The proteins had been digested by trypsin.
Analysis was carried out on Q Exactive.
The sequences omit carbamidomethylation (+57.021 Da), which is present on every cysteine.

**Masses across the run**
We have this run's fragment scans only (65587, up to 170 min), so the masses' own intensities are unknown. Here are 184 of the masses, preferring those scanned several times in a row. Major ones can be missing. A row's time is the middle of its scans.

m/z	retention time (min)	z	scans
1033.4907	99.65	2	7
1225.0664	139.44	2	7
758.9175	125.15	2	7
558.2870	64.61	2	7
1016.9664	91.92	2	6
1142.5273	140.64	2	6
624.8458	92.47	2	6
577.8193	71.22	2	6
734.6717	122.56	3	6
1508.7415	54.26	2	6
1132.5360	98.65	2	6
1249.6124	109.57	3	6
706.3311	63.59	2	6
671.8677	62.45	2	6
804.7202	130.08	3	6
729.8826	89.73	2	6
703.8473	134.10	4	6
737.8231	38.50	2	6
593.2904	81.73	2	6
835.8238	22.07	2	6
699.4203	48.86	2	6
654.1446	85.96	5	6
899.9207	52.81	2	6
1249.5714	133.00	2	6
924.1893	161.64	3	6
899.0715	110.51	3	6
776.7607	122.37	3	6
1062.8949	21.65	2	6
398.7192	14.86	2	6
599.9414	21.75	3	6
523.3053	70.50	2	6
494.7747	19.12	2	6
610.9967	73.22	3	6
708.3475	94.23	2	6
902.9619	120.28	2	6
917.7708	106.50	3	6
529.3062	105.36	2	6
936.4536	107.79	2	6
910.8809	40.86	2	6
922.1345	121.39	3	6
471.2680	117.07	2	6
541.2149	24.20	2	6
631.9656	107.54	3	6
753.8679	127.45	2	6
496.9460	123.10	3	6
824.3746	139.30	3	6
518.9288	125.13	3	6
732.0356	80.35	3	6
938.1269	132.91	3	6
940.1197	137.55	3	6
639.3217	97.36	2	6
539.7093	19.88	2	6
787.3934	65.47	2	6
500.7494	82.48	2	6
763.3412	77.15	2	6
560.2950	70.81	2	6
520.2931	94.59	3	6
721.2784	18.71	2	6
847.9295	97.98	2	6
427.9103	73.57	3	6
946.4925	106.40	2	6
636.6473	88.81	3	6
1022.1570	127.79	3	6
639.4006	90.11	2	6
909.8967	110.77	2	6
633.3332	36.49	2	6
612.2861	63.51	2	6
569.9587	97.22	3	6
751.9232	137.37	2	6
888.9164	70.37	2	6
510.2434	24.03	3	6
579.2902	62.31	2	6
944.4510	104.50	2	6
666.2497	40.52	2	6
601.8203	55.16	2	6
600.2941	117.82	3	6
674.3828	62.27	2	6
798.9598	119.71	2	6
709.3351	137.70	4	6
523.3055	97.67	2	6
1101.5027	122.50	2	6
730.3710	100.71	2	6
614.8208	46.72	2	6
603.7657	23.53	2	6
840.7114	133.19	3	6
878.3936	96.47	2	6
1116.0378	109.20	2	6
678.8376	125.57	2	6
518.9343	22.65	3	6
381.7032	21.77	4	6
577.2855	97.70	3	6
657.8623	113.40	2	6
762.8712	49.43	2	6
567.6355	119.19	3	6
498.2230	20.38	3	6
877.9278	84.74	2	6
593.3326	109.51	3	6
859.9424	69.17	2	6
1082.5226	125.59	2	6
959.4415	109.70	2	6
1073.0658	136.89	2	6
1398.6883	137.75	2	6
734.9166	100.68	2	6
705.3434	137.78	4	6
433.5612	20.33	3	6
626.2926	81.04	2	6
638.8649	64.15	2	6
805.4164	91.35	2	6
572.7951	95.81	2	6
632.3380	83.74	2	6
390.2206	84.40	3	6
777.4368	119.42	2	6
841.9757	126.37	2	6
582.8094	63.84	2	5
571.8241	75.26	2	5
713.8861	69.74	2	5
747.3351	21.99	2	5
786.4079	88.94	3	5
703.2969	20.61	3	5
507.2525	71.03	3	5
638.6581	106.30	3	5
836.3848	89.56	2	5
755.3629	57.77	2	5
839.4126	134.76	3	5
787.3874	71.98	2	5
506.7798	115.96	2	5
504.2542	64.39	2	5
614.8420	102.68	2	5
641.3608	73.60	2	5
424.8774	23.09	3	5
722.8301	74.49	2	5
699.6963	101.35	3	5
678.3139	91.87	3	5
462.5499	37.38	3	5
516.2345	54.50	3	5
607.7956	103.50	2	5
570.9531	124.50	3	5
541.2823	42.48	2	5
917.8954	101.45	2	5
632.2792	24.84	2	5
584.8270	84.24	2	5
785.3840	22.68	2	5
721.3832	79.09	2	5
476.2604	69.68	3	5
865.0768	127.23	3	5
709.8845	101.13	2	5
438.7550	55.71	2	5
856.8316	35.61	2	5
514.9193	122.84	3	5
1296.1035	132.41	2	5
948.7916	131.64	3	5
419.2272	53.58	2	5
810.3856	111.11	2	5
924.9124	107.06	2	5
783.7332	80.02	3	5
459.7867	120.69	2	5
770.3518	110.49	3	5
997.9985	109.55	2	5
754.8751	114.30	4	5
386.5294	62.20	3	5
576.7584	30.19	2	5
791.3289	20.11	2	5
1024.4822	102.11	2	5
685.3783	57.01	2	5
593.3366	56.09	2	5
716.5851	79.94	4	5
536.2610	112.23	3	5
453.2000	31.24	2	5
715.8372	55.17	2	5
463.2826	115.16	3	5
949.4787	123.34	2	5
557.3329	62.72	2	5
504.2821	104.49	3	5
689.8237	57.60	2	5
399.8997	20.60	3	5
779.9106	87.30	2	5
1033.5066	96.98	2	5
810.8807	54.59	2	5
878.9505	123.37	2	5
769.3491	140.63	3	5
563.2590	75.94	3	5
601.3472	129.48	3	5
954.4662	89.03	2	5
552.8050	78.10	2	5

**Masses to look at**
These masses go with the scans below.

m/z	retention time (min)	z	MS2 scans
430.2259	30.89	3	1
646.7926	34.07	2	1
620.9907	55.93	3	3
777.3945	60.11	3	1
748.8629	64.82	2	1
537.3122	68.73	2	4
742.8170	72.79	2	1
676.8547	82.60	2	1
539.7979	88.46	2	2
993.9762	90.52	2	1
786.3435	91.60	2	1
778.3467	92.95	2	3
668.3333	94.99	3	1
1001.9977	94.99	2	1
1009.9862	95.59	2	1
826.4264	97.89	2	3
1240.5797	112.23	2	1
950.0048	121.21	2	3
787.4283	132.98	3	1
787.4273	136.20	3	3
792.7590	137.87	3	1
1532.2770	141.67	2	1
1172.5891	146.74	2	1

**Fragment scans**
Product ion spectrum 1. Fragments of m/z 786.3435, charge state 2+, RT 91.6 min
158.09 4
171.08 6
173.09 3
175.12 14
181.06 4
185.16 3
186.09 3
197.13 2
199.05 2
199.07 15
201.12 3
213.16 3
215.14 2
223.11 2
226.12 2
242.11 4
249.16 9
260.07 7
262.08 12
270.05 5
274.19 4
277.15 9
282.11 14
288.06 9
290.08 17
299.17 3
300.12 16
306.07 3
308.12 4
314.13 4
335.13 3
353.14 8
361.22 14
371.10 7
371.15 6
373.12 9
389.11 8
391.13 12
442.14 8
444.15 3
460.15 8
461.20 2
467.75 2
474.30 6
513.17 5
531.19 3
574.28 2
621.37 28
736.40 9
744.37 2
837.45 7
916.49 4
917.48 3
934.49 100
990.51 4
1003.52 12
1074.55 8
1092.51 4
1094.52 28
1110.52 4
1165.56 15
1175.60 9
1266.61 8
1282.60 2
Assignment: unassigned

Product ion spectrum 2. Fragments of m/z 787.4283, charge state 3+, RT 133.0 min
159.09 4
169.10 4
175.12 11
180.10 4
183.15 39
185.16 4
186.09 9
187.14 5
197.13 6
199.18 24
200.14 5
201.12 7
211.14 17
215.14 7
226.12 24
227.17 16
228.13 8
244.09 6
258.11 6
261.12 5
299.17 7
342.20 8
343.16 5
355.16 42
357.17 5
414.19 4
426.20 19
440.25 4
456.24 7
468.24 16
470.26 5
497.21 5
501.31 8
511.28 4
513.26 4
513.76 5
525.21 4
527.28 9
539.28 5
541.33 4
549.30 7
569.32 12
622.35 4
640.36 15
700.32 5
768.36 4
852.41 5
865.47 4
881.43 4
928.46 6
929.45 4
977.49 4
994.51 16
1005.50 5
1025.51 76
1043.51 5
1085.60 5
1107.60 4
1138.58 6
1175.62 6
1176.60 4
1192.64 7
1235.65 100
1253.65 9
Assignment: LLDAGVAPQEIPLPHEFLMNR (confidence 0.90)
Assignments:
355.16	int PQE
183.15	int IP-CO
226.12	int PQ
199.18	a2
426.20	int APQE
211.14	int IP
468.24	int PQEI
994.51	b10
227.17	b2
640.36	b7
569.32	b6
175.12	y1
1253.65	y10
342.20	b3
228.13	int AGV
299.17	int AGVA
244.09	int DAG
1138.58	y9-H2O
258.11	int QE
343.16	int DAGV
470.26	b5
357.17	int LDAG
1043.51	y8
541.33	a6
865.47	b9
977.49	b10-NH3
622.35	b7-H2O
1107.60	b11
169.10	int AP

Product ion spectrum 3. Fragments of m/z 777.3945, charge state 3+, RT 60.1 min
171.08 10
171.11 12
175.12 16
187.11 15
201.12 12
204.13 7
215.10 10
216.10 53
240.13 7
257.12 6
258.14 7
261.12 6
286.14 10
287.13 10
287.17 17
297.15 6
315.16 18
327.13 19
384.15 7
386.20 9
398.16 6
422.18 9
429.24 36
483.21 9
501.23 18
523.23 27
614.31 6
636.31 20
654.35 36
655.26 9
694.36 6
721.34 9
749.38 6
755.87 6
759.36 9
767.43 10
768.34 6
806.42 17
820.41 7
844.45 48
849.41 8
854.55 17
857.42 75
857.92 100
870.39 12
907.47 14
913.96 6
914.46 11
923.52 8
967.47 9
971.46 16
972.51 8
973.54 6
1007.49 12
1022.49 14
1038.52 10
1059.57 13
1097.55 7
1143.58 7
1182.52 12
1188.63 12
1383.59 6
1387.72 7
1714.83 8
Assignment: unknown

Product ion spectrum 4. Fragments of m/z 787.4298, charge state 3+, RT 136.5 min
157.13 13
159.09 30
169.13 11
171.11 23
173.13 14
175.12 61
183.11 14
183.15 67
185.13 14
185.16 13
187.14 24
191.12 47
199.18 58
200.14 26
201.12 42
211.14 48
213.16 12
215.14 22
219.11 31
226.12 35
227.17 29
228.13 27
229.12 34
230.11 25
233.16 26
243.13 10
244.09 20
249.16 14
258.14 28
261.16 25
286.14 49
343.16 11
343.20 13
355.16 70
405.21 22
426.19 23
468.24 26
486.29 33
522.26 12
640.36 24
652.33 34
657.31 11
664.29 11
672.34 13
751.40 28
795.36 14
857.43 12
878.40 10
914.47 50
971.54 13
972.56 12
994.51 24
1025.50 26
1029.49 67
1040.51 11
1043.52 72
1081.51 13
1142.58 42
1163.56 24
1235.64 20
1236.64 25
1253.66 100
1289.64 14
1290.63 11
Assignment: no confident match

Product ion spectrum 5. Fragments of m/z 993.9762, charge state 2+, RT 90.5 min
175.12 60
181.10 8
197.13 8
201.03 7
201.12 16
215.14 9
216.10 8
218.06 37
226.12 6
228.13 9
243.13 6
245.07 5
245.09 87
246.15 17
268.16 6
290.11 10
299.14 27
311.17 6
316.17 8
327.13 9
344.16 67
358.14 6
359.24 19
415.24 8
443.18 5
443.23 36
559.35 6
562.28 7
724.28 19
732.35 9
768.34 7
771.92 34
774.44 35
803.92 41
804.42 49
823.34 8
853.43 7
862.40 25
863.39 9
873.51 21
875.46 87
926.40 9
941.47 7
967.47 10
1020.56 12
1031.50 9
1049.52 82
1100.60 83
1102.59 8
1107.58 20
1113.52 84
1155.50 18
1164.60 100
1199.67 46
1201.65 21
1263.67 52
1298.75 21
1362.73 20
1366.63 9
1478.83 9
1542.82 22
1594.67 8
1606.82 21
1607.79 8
Assignment: GCYPM[+15.9949]VVGSM[+15.9949]VGSASLIAR (confidence 0.99)
Assignments:
1164.60	y12
1100.60	y12-CH4SO
344.16	int PM[+15.9949]V
175.12	y1
1263.67	y13
804.42	y16++ 13C
1199.67	y13-CH4SO
803.92	y16++
218.06	b2
443.23	int PM[+15.9949]VV
774.44	y8
771.92	y16-CH4SO++
1542.82	y16-CH4SO
873.51	y9
1298.75	y14-CH4SO
1606.82	y16
1107.58	y11
1362.73	y14
359.24	y3
724.28	b6
246.15	y2
216.10	int GSA
559.35	y5

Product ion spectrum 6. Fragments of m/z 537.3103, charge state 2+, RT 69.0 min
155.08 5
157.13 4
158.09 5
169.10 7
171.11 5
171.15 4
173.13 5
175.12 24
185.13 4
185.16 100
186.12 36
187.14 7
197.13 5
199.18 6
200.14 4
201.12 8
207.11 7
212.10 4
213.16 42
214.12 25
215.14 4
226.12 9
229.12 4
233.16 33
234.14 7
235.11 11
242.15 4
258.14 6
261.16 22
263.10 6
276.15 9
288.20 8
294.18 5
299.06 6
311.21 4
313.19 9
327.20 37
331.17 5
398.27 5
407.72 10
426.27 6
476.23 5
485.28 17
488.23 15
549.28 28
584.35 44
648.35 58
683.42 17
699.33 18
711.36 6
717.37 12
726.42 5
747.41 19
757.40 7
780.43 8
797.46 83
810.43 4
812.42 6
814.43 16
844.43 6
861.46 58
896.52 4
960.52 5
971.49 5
Assignment: LVNVVNM[+15.9949]IR (confidence 0.99)
Assignments:
185.16	a2
797.46	y7-CH4SO
648.35	y5
861.46	y7
584.35	y5-CH4SO
213.16	b2
327.20	b3
186.12	int VN-CO
549.28	y4
214.12	int VN
175.12	y1
747.41	y6
485.28	y4-CH4SO
313.19	int VNV
288.20	y2
844.43	y7-NH3
426.27	b4
960.52	y8
398.27	a4
158.09	y1-NH3
896.52	y8-CH4SO

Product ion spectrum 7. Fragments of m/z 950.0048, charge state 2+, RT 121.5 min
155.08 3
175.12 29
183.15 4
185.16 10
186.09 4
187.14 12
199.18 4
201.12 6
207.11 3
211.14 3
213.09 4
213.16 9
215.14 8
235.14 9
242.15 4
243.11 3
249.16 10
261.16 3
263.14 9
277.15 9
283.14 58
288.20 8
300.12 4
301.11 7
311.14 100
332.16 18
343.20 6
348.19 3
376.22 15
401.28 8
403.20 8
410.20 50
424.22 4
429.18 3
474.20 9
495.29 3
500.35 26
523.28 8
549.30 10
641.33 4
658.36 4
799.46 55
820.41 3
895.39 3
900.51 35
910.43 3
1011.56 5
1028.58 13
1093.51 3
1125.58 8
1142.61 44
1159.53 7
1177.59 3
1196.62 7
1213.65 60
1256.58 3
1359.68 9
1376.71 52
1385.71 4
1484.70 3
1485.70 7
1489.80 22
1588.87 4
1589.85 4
Assignment: FYVIYAKNDQAGEKPR (confidence 0.50); something else (confidence 0.50)
Assignments:
311.14	b2
1213.65	y11
283.14	a2
1376.71	y12
410.20	b3
1142.61	y10
175.12	y1
1489.80	y13
1359.68	y12-NH3
1125.58	y10-NH3
523.28	b4
1196.62	y11-NH3
1588.87	y14
429.18	int NDQA

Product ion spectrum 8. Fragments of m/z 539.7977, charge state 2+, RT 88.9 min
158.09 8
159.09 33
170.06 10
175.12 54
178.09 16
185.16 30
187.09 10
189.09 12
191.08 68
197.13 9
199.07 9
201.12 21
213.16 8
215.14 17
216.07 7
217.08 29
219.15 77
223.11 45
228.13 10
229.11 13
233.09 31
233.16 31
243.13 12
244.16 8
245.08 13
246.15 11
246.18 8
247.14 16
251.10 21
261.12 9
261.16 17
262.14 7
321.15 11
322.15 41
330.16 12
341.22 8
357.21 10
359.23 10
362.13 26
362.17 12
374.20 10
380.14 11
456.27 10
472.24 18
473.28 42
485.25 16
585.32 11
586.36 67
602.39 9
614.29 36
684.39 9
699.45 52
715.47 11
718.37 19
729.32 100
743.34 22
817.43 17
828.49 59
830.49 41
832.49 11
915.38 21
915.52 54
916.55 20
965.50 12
Assignment: IFVIDEVDK selected as M+1 (confidence 0.45); something else (confidence 0.55)
Assignments:
233.16	a2
718.37	y6
472.24	y4-H2O
817.43	y7
261.16	b2
262.14	y2

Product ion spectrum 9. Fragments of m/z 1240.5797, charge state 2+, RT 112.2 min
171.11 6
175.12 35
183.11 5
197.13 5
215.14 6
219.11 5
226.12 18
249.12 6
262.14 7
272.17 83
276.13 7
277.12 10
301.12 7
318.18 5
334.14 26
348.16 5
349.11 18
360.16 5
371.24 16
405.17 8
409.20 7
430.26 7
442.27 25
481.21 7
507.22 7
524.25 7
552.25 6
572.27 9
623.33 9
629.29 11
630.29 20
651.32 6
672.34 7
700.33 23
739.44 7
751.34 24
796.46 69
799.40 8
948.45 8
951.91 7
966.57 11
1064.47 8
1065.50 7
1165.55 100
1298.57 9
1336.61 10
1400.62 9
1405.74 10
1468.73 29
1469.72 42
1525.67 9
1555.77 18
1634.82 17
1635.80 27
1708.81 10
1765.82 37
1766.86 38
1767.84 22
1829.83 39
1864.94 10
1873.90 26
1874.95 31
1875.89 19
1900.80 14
Assignment: FDGFAVAGCSPEEM[+15.9949]GIGPSIAVPR (confidence 0.90)
Assignments:
272.17	y2
796.46	y8
1469.72	y14 13C
175.12	y1
1468.73	y14
442.27	y4
1555.77	y15
371.24	y3
966.57	y10
276.13	int GFA
739.44	y7
318.18	int FAV

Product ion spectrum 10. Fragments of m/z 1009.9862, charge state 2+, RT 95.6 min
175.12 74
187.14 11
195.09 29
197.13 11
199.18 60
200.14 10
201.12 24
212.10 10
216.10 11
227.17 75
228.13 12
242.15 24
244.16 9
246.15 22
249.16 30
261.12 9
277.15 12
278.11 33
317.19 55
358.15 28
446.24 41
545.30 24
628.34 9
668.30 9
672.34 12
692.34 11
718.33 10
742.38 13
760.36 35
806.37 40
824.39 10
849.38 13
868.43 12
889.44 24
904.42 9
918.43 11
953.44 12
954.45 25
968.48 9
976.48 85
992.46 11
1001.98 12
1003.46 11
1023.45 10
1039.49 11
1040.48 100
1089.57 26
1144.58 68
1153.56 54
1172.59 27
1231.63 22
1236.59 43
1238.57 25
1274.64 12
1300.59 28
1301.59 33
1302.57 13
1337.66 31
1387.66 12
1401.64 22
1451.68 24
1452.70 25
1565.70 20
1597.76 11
Assignment: ILYNNTM[+15.9949]ISFNM[+15.9949]VEAAR (confidence 0.99)
Assignments:
1040.48	y9
976.48	y9-CH4SO
227.17	b2
175.12	y1
199.18	a2
317.19	y3
1153.56	y10
1236.59	y11-CH4SO
446.24	y4
806.37	y7
1301.59	y11 13C
1300.59	y11
1089.57	y10-CH4SO
1452.70	y13-CH4SO 13C
545.30	y5
1451.68	y13-CH4SO
1401.64	y12
246.15	y2
742.38	y7-CH4SO
849.38	b7-NH3
953.44	y8
692.34	y6
1023.45	y9-NH3

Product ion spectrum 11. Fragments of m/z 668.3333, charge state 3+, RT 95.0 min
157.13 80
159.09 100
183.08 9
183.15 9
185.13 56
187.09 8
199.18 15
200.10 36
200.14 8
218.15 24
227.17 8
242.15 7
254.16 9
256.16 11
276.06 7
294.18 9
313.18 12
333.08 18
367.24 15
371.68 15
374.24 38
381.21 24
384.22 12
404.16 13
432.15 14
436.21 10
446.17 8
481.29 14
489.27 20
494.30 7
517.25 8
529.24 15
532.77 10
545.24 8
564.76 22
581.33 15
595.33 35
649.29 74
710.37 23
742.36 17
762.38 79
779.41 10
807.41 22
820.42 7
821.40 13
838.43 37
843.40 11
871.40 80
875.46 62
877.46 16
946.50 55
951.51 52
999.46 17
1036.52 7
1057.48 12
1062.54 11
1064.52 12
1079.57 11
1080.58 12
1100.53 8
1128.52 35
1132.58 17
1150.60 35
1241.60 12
Assignment: RPINNM[+15.9949]EWALLCDGVAK (confidence 0.99)
Assignments:
159.09	Imm-W
871.40	b7
157.13	int AL-CO
762.38	y7
649.29	y6
875.46	y8
185.13	int AL
946.50	y9
374.24	y4
1128.52	b9
595.33	b5
218.15	y2
564.76	b9++
807.41	b7-CH4SO
489.27	y5
333.08	int CDG
1132.58	y10
742.36	b6
529.24	b8++
199.18	int LL-CO
367.24	b3
371.68	b6++
432.15	int CDGV
481.29	b4
1064.52	b9-CH4SO
1241.60	b10
1057.48	b8
843.40	a7
436.21	b7++
254.16	b2
227.17	int LL
1100.53	a9
446.17	int LCDG
200.14	y2-H2O
276.06	int CD

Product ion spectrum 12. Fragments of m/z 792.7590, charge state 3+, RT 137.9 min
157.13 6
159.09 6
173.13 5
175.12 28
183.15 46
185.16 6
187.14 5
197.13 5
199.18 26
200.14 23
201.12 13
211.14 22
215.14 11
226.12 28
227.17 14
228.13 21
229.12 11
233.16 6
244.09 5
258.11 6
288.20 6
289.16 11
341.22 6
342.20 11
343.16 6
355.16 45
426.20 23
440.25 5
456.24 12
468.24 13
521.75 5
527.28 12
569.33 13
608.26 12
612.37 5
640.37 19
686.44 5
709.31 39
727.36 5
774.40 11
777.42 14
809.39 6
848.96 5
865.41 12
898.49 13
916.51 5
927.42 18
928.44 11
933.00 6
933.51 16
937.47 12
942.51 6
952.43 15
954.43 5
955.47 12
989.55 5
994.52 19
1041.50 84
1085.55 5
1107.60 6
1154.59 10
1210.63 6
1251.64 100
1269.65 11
Assignment: LLDAGVAPQEIPLP[+15.9949]HEFLMNR (confidence 0.15); LLDAGVAPQEIP[+15.9949]LPHEFLMNR (confidence 0.15); LLDAGVAPQEIPLPH[+15.9949]EFLMNR (confidence 0.10); LLDAGVAPQEIPLPHEFLM[+15.9949]NR (confidence 0.10); something else (confidence 0.50)
Assignments (best match):
1251.64	y10-H2O
1041.50	y8-H2O
355.16	int PQE
175.12	y1
199.18	a2
426.20	int APQE
228.13	int AGV
640.37	b7
994.52	b10
227.17	b2
569.33	b6
468.24	int PQEI
1269.65	y10
928.44	y7-H2O
342.20	b3
289.16	y2
1154.59	y9-H2O
343.16	int DAGV
809.39	y6
1107.60	b11
612.37	a7
244.09	int DAG
848.96	b16++

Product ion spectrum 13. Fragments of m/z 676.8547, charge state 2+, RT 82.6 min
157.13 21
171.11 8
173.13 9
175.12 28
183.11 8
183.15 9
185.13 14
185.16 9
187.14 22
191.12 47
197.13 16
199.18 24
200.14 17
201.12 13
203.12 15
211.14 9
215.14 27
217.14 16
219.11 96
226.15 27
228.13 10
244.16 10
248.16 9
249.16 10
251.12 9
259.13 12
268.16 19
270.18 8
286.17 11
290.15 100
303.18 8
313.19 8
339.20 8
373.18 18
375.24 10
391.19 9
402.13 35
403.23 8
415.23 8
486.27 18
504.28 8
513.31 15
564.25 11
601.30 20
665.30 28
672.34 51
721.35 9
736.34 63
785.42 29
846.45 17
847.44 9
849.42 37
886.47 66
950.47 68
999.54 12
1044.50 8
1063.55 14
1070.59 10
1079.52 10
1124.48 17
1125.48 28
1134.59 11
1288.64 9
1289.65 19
Assignment: AFAITIATNM[+15.9949]AGR (confidence 0.99)
Assignments:
290.15	b3
219.11	b2
950.47	y9
886.47	y9-CH4SO
736.34	y7
672.34	y7-CH4SO
191.12	a2
849.42	y8
785.42	y8-CH4SO
175.12	y1
665.30	y6
215.14	int IT
187.14	int IT-CO
157.13	int AI-CO
601.30	y6-CH4SO
268.16	int AIT-H2O
486.27	b5-H2O
197.13	int IT-H2O
185.13	int AI
1063.55	y10
286.17	int AIT
1134.59	y11
564.25	y5
1070.59	y11-CH4SO
375.24	a4
504.28	b5
303.18	y3
403.23	b4

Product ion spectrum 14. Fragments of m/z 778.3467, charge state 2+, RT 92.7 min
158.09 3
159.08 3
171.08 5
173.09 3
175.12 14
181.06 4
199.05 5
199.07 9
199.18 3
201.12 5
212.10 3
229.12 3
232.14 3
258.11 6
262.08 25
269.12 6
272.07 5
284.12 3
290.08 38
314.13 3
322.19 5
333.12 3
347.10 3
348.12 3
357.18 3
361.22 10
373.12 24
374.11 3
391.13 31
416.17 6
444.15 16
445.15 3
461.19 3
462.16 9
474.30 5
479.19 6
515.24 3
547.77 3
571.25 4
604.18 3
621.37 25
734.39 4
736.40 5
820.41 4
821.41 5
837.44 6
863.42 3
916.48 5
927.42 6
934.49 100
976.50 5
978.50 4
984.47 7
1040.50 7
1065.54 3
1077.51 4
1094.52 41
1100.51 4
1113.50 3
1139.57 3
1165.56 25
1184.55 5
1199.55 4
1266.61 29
Assignment: CETACPTDFLSVR (confidence 0.99)
Assignments:
934.49	y8
1094.52	y9
290.08	b2
391.13	b3
1266.61	y11
262.08	a2
621.37	y5
1165.56	y10
373.12	b3-H2O
444.15	b4-H2O
175.12	y1
361.22	y3
462.16	b4
837.44	y7
201.12	int LS
272.07	b2-H2O
474.30	y4
736.40	y6
916.48	y8-H2O
820.41	y7-NH3
314.13	int PTD
604.18	b5-H2O
158.09	y1-NH3
547.77	y9++
173.09	int TA
333.12	int TAC

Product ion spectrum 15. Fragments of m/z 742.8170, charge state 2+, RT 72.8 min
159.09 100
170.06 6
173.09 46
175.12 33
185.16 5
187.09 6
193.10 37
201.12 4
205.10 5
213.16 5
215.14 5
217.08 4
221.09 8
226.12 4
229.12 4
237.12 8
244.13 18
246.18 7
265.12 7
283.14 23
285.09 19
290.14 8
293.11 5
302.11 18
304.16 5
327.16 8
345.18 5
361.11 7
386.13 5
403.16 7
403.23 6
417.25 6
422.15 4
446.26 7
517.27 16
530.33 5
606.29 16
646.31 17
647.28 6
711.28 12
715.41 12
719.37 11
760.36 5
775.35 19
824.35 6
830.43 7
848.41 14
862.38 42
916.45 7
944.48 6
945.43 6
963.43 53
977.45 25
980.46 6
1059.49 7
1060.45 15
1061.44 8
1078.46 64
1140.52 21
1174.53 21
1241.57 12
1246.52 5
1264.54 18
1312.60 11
Assignment: GYWDTSEENLDR (confidence 0.99)
Assignments:
159.09	Imm-W
1078.46	y9
963.43	y8
862.38	y7
193.10	a2
175.12	y1
775.35	y6
1264.54	y10
302.11	int WD
646.31	y5
517.27	y4
1060.45	y9-H2O
221.09	b2
290.14	y2
403.16	int WDT
403.23	y3
1246.52	y10-H2O
229.12	int LD
201.12	int LD-CO
217.08	int DT

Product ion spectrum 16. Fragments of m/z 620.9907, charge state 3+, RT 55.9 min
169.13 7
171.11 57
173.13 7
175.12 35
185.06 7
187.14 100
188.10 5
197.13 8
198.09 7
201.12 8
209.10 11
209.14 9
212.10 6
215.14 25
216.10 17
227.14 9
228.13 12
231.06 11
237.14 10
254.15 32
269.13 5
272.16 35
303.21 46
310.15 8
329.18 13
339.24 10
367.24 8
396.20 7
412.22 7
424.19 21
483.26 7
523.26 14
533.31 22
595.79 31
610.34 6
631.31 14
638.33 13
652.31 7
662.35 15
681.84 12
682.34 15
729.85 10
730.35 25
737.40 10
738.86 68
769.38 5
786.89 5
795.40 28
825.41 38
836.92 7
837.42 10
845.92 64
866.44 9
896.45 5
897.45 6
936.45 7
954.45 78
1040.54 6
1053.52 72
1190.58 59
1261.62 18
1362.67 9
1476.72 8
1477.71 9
Assignment: GITINTAHVEYETEKR (confidence 0.99)
Assignments:
187.14	int IT-CO
954.45	y7
1053.52	y8
738.86	y12++
845.92	y14++
1190.58	y9
171.11	b2
303.21	y2
825.41	y6
175.12	y1
272.16	b3
254.15	b3-H2O
595.79	y9++
795.40	y13++
215.14	int IT
730.35	y12-NH3++
533.31	y4
424.19	int NTAH
1261.62	y10
216.10	int NT
662.35	y5
682.34	y11++ 13C
631.31	y10++
329.18	int TIN
681.84	y11++
228.13	int IN
209.10	int AH
237.14	int HV
729.85	y12-H2O++
837.42	y14-NH3++
209.14	int HV-CO
1477.71	y12 13C
1362.67	y11
1476.72	y12
310.15	int TAH
197.13	int IT-H2O
367.24	b4-H2O
836.92	y14-H2O++
198.09	int NT-H2O
936.45	y7-H2O
786.89	y13-NH3++
188.10	int NT-CO

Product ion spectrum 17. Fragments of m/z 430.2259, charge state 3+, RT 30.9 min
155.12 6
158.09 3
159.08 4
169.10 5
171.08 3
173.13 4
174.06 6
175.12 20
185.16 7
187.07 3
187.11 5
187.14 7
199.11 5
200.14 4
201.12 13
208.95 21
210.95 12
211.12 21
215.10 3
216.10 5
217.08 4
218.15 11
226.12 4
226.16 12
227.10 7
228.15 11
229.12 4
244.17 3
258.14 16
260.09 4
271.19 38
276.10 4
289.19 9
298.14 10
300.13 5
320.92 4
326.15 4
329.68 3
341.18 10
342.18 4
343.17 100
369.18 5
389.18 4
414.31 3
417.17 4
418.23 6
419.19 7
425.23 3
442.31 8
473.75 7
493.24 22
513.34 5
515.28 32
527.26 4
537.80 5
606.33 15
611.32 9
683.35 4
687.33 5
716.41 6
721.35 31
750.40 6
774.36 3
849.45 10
Assignment: ARDPKDIGW[+31.9898]AK (confidence 0.90)
Assignments:
343.17	b3
721.35	y6
493.24	y4
211.12	b2-NH3
606.33	y5
201.12	y2-NH3
226.16	int PK
228.15	b2
218.15	y2
849.45	y7
341.18	int DPK
419.19	y3-NH3
473.75	y8++
418.23	b8-H2O++
527.26	b9-H2O++
389.18	int IGW[+31.9898]
276.10	int GW[+31.9898]
342.18	b6++
200.14	y2-H2O
326.15	b3-NH3
683.35	b6
229.12	int DI
425.23	y7++

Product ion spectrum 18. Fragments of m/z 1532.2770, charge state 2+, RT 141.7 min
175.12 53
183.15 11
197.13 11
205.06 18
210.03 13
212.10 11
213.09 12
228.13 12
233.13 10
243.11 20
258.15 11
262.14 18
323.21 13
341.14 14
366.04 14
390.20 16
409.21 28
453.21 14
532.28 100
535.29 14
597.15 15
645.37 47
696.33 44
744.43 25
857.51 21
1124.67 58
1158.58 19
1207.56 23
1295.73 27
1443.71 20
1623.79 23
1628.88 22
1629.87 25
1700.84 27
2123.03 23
Assignment: EQTLNQILTEM[+15.9949]DGFEGNPGIIVIAATNR selected as M+3 (confidence 0.90)
Assignments:
532.28	y5
1124.67	y11
175.12	y1
645.37	y6
696.33	b6-H2O
1295.73	y13
744.43	y7
1628.88	y16
857.51	y8
243.11	int NQ
390.20	y3
341.14	b3-H2O
228.13	int LN
212.10	int NP

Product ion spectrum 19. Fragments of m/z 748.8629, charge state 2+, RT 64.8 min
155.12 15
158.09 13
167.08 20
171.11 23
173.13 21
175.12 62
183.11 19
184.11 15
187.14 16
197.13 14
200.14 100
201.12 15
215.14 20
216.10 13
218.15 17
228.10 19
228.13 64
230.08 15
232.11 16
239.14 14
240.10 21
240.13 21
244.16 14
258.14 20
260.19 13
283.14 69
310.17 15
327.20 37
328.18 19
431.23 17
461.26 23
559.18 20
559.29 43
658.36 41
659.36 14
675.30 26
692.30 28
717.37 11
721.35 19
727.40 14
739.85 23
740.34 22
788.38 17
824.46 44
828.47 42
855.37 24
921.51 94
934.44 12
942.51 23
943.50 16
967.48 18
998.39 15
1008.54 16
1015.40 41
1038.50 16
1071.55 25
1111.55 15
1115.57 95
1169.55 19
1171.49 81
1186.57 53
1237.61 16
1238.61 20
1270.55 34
Assignment: YFDENGLVQQQR (confidence 0.99)
Assignments:
283.14	a2
175.12	y1
1186.57	y10
559.29	y4
828.47	y7
658.36	y5
1071.55	y9
942.51	y8
739.85	precursor-H2O++
740.34	precursor-NH3++
1169.55	y10-NH3
431.23	y3
158.09	y1-NH3
Probably mixed in: NLVGVCYTEDEAK/2 at m/z 749.34, with y2 218.15, b2 228.13, b3 327.20, y6 692.30, y7 855.37, y8 1015.40, y10 1171.49, y11 1270.55

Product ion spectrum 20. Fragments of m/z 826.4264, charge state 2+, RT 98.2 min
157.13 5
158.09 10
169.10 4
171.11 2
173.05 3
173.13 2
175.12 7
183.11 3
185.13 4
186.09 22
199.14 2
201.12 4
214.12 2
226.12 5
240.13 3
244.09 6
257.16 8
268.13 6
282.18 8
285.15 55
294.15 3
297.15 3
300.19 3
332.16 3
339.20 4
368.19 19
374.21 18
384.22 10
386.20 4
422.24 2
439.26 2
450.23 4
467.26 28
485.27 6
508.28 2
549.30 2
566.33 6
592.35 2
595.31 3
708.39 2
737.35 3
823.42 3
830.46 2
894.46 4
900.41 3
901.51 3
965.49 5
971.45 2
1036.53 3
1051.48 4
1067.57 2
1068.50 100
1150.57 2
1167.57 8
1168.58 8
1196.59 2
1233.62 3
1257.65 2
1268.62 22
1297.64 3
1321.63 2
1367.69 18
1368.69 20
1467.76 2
Assignment: NAVVTVPAYFTDAQR (confidence 0.75); something else (confidence 0.25)
Assignments:
1068.50	y9
285.15	b3
467.26	b5-H2O
1268.62	y11
186.09	b2
1368.69	y12 13C
1367.69	y12
374.21	y3
158.09	a2
384.22	b4
257.16	a3
1168.58	y10 13C
282.18	int VVT-H2O
1167.57	y10
175.12	y1
566.33	b6-H2O
485.27	b5
268.13	b3-NH3
1051.48	y9-NH3
201.12	int VT
169.10	int PA
183.11	int VT-H2O
737.35	y6
900.41	y7
332.16	int PAY
300.19	int VVT
971.45	y8
171.11	int AV
173.13	int VT-CO
199.14	int VV

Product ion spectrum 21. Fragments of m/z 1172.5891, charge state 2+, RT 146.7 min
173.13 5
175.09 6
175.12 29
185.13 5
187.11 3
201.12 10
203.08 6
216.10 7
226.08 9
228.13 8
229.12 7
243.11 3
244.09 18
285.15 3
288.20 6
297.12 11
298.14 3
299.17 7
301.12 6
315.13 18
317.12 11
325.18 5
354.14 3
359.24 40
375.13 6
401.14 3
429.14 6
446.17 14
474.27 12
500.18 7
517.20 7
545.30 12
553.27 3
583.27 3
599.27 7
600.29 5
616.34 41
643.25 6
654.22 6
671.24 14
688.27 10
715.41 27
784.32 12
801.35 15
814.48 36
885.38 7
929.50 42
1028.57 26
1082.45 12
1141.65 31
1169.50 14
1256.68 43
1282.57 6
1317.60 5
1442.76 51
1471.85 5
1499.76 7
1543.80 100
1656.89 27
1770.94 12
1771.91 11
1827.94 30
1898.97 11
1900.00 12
Assignment: no peptide assigned

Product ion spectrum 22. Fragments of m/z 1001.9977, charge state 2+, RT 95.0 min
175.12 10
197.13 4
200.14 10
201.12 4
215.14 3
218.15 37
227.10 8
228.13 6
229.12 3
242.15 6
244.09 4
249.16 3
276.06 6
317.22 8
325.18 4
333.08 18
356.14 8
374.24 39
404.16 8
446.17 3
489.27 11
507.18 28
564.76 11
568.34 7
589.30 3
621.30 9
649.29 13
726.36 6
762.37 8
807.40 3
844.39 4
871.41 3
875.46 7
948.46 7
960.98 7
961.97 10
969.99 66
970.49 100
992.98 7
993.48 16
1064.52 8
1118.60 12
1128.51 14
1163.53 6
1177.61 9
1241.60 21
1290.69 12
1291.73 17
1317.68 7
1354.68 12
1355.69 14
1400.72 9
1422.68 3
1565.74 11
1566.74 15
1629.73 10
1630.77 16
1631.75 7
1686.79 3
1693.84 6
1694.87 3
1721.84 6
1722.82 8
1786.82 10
Same neutral mass as scan 11, at another charge and at about the same time. Recurring here: scan 11's b9++, b10, y2, y4, y5, y6, y7 and y8.
Assignment: RPINNM[+15.9949]EWALLCDGVAK (confidence 0.99)
Assignments:
970.49	precursor-CH4SO++ 13C
969.99	precursor-CH4SO++
374.24	y4
218.15	y2
1241.60	b10
333.08	int CDG
993.48	precursor-NH3++
1566.74	b13-CH4SO 13C
1128.51	b9
1355.69	b11 13C
649.29	y6
1354.68	b11
1290.69	b11-CH4SO
489.27	y5
1565.74	b13-CH4SO
564.76	b9++
1629.73	b13
200.14	y2-H2O
621.30	b10++
1177.61	b10-CH4SO
762.37	y7
1064.52	b9-CH4SO
317.22	y3
992.98	precursor-H2O++
875.46	y8
1721.84	b15-CH4SO
228.13	int GVA
325.18	int PIN
201.12	y2-NH3
446.17	int LCDG
871.41	b7

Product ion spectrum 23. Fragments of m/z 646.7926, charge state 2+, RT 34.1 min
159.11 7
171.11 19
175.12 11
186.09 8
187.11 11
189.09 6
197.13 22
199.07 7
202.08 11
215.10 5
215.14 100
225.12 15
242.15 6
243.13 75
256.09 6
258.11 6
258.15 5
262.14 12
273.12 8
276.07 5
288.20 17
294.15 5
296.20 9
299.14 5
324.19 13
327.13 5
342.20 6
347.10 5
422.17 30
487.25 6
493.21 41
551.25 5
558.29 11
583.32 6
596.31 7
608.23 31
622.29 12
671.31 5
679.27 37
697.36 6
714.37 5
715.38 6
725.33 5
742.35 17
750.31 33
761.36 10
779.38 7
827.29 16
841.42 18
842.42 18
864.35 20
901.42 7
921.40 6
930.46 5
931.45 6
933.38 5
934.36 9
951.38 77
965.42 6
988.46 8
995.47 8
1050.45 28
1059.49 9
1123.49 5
Assignment: ELVSNAADACDK (confidence 0.99)
Assignments:
215.14	a2
951.38	y9
243.13	b2
493.21	y4
679.27	y6
750.31	y7
608.23	y5
422.17	y3
1050.45	y10
864.35	y8
225.12	b2-H2O
324.19	b3-H2O
262.14	y2
202.08	int SN
187.11	int VS
934.36	y9-NH3
273.12	int SNA
186.09	int NA
159.11	int VS-CO
596.31	b6-H2O
258.11	int AAD
342.20	b3
276.07	int CD
347.10	int DAC

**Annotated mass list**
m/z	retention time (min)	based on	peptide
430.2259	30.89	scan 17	ARDPKDIGW[+31.9898]AK
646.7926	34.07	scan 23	ELVSNAADACDK
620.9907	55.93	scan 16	GITINTAHVEYETEKR
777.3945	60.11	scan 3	unknown
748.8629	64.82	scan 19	YFDENGLVQQQR
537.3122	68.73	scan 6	LVNVVNM[+15.9949]IR
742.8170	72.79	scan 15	GYWDTSEENLDR
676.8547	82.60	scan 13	AFAITIATNM[+15.9949]AGR
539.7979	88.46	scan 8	IFVIDEVDK selected as M+1 (only a guess)
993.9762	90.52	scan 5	GCYPM[+15.9949]VVGSM[+15.9949]VGSASLIAR
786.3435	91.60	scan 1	unknown
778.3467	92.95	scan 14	CETACPTDFLSVR
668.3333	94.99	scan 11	RPINNM[+15.9949]EWALLCDGVAK
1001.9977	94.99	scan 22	RPINNM[+15.9949]EWALLCDGVAK
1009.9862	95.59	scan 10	ILYNNTM[+15.9949]ISFNM[+15.9949]VEAAR
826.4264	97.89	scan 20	NAVVTVPAYFTDAQR (uncertain)
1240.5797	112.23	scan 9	FDGFAVAGCSPEEM[+15.9949]GIGPSIAVPR
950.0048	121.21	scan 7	FYVIYAKNDQAGEKPR (only a guess)
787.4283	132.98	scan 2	LLDAGVAPQEIPLPHEFLMNR
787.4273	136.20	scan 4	unknown
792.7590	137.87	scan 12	LLDAGVAPQEIPLP[+15.9949]HEFLMNR (only a guess)
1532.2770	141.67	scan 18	EQTLNQILTEM[+15.9949]DGFEGNPGIIVIAATNR selected as M+3
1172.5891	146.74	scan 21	unknown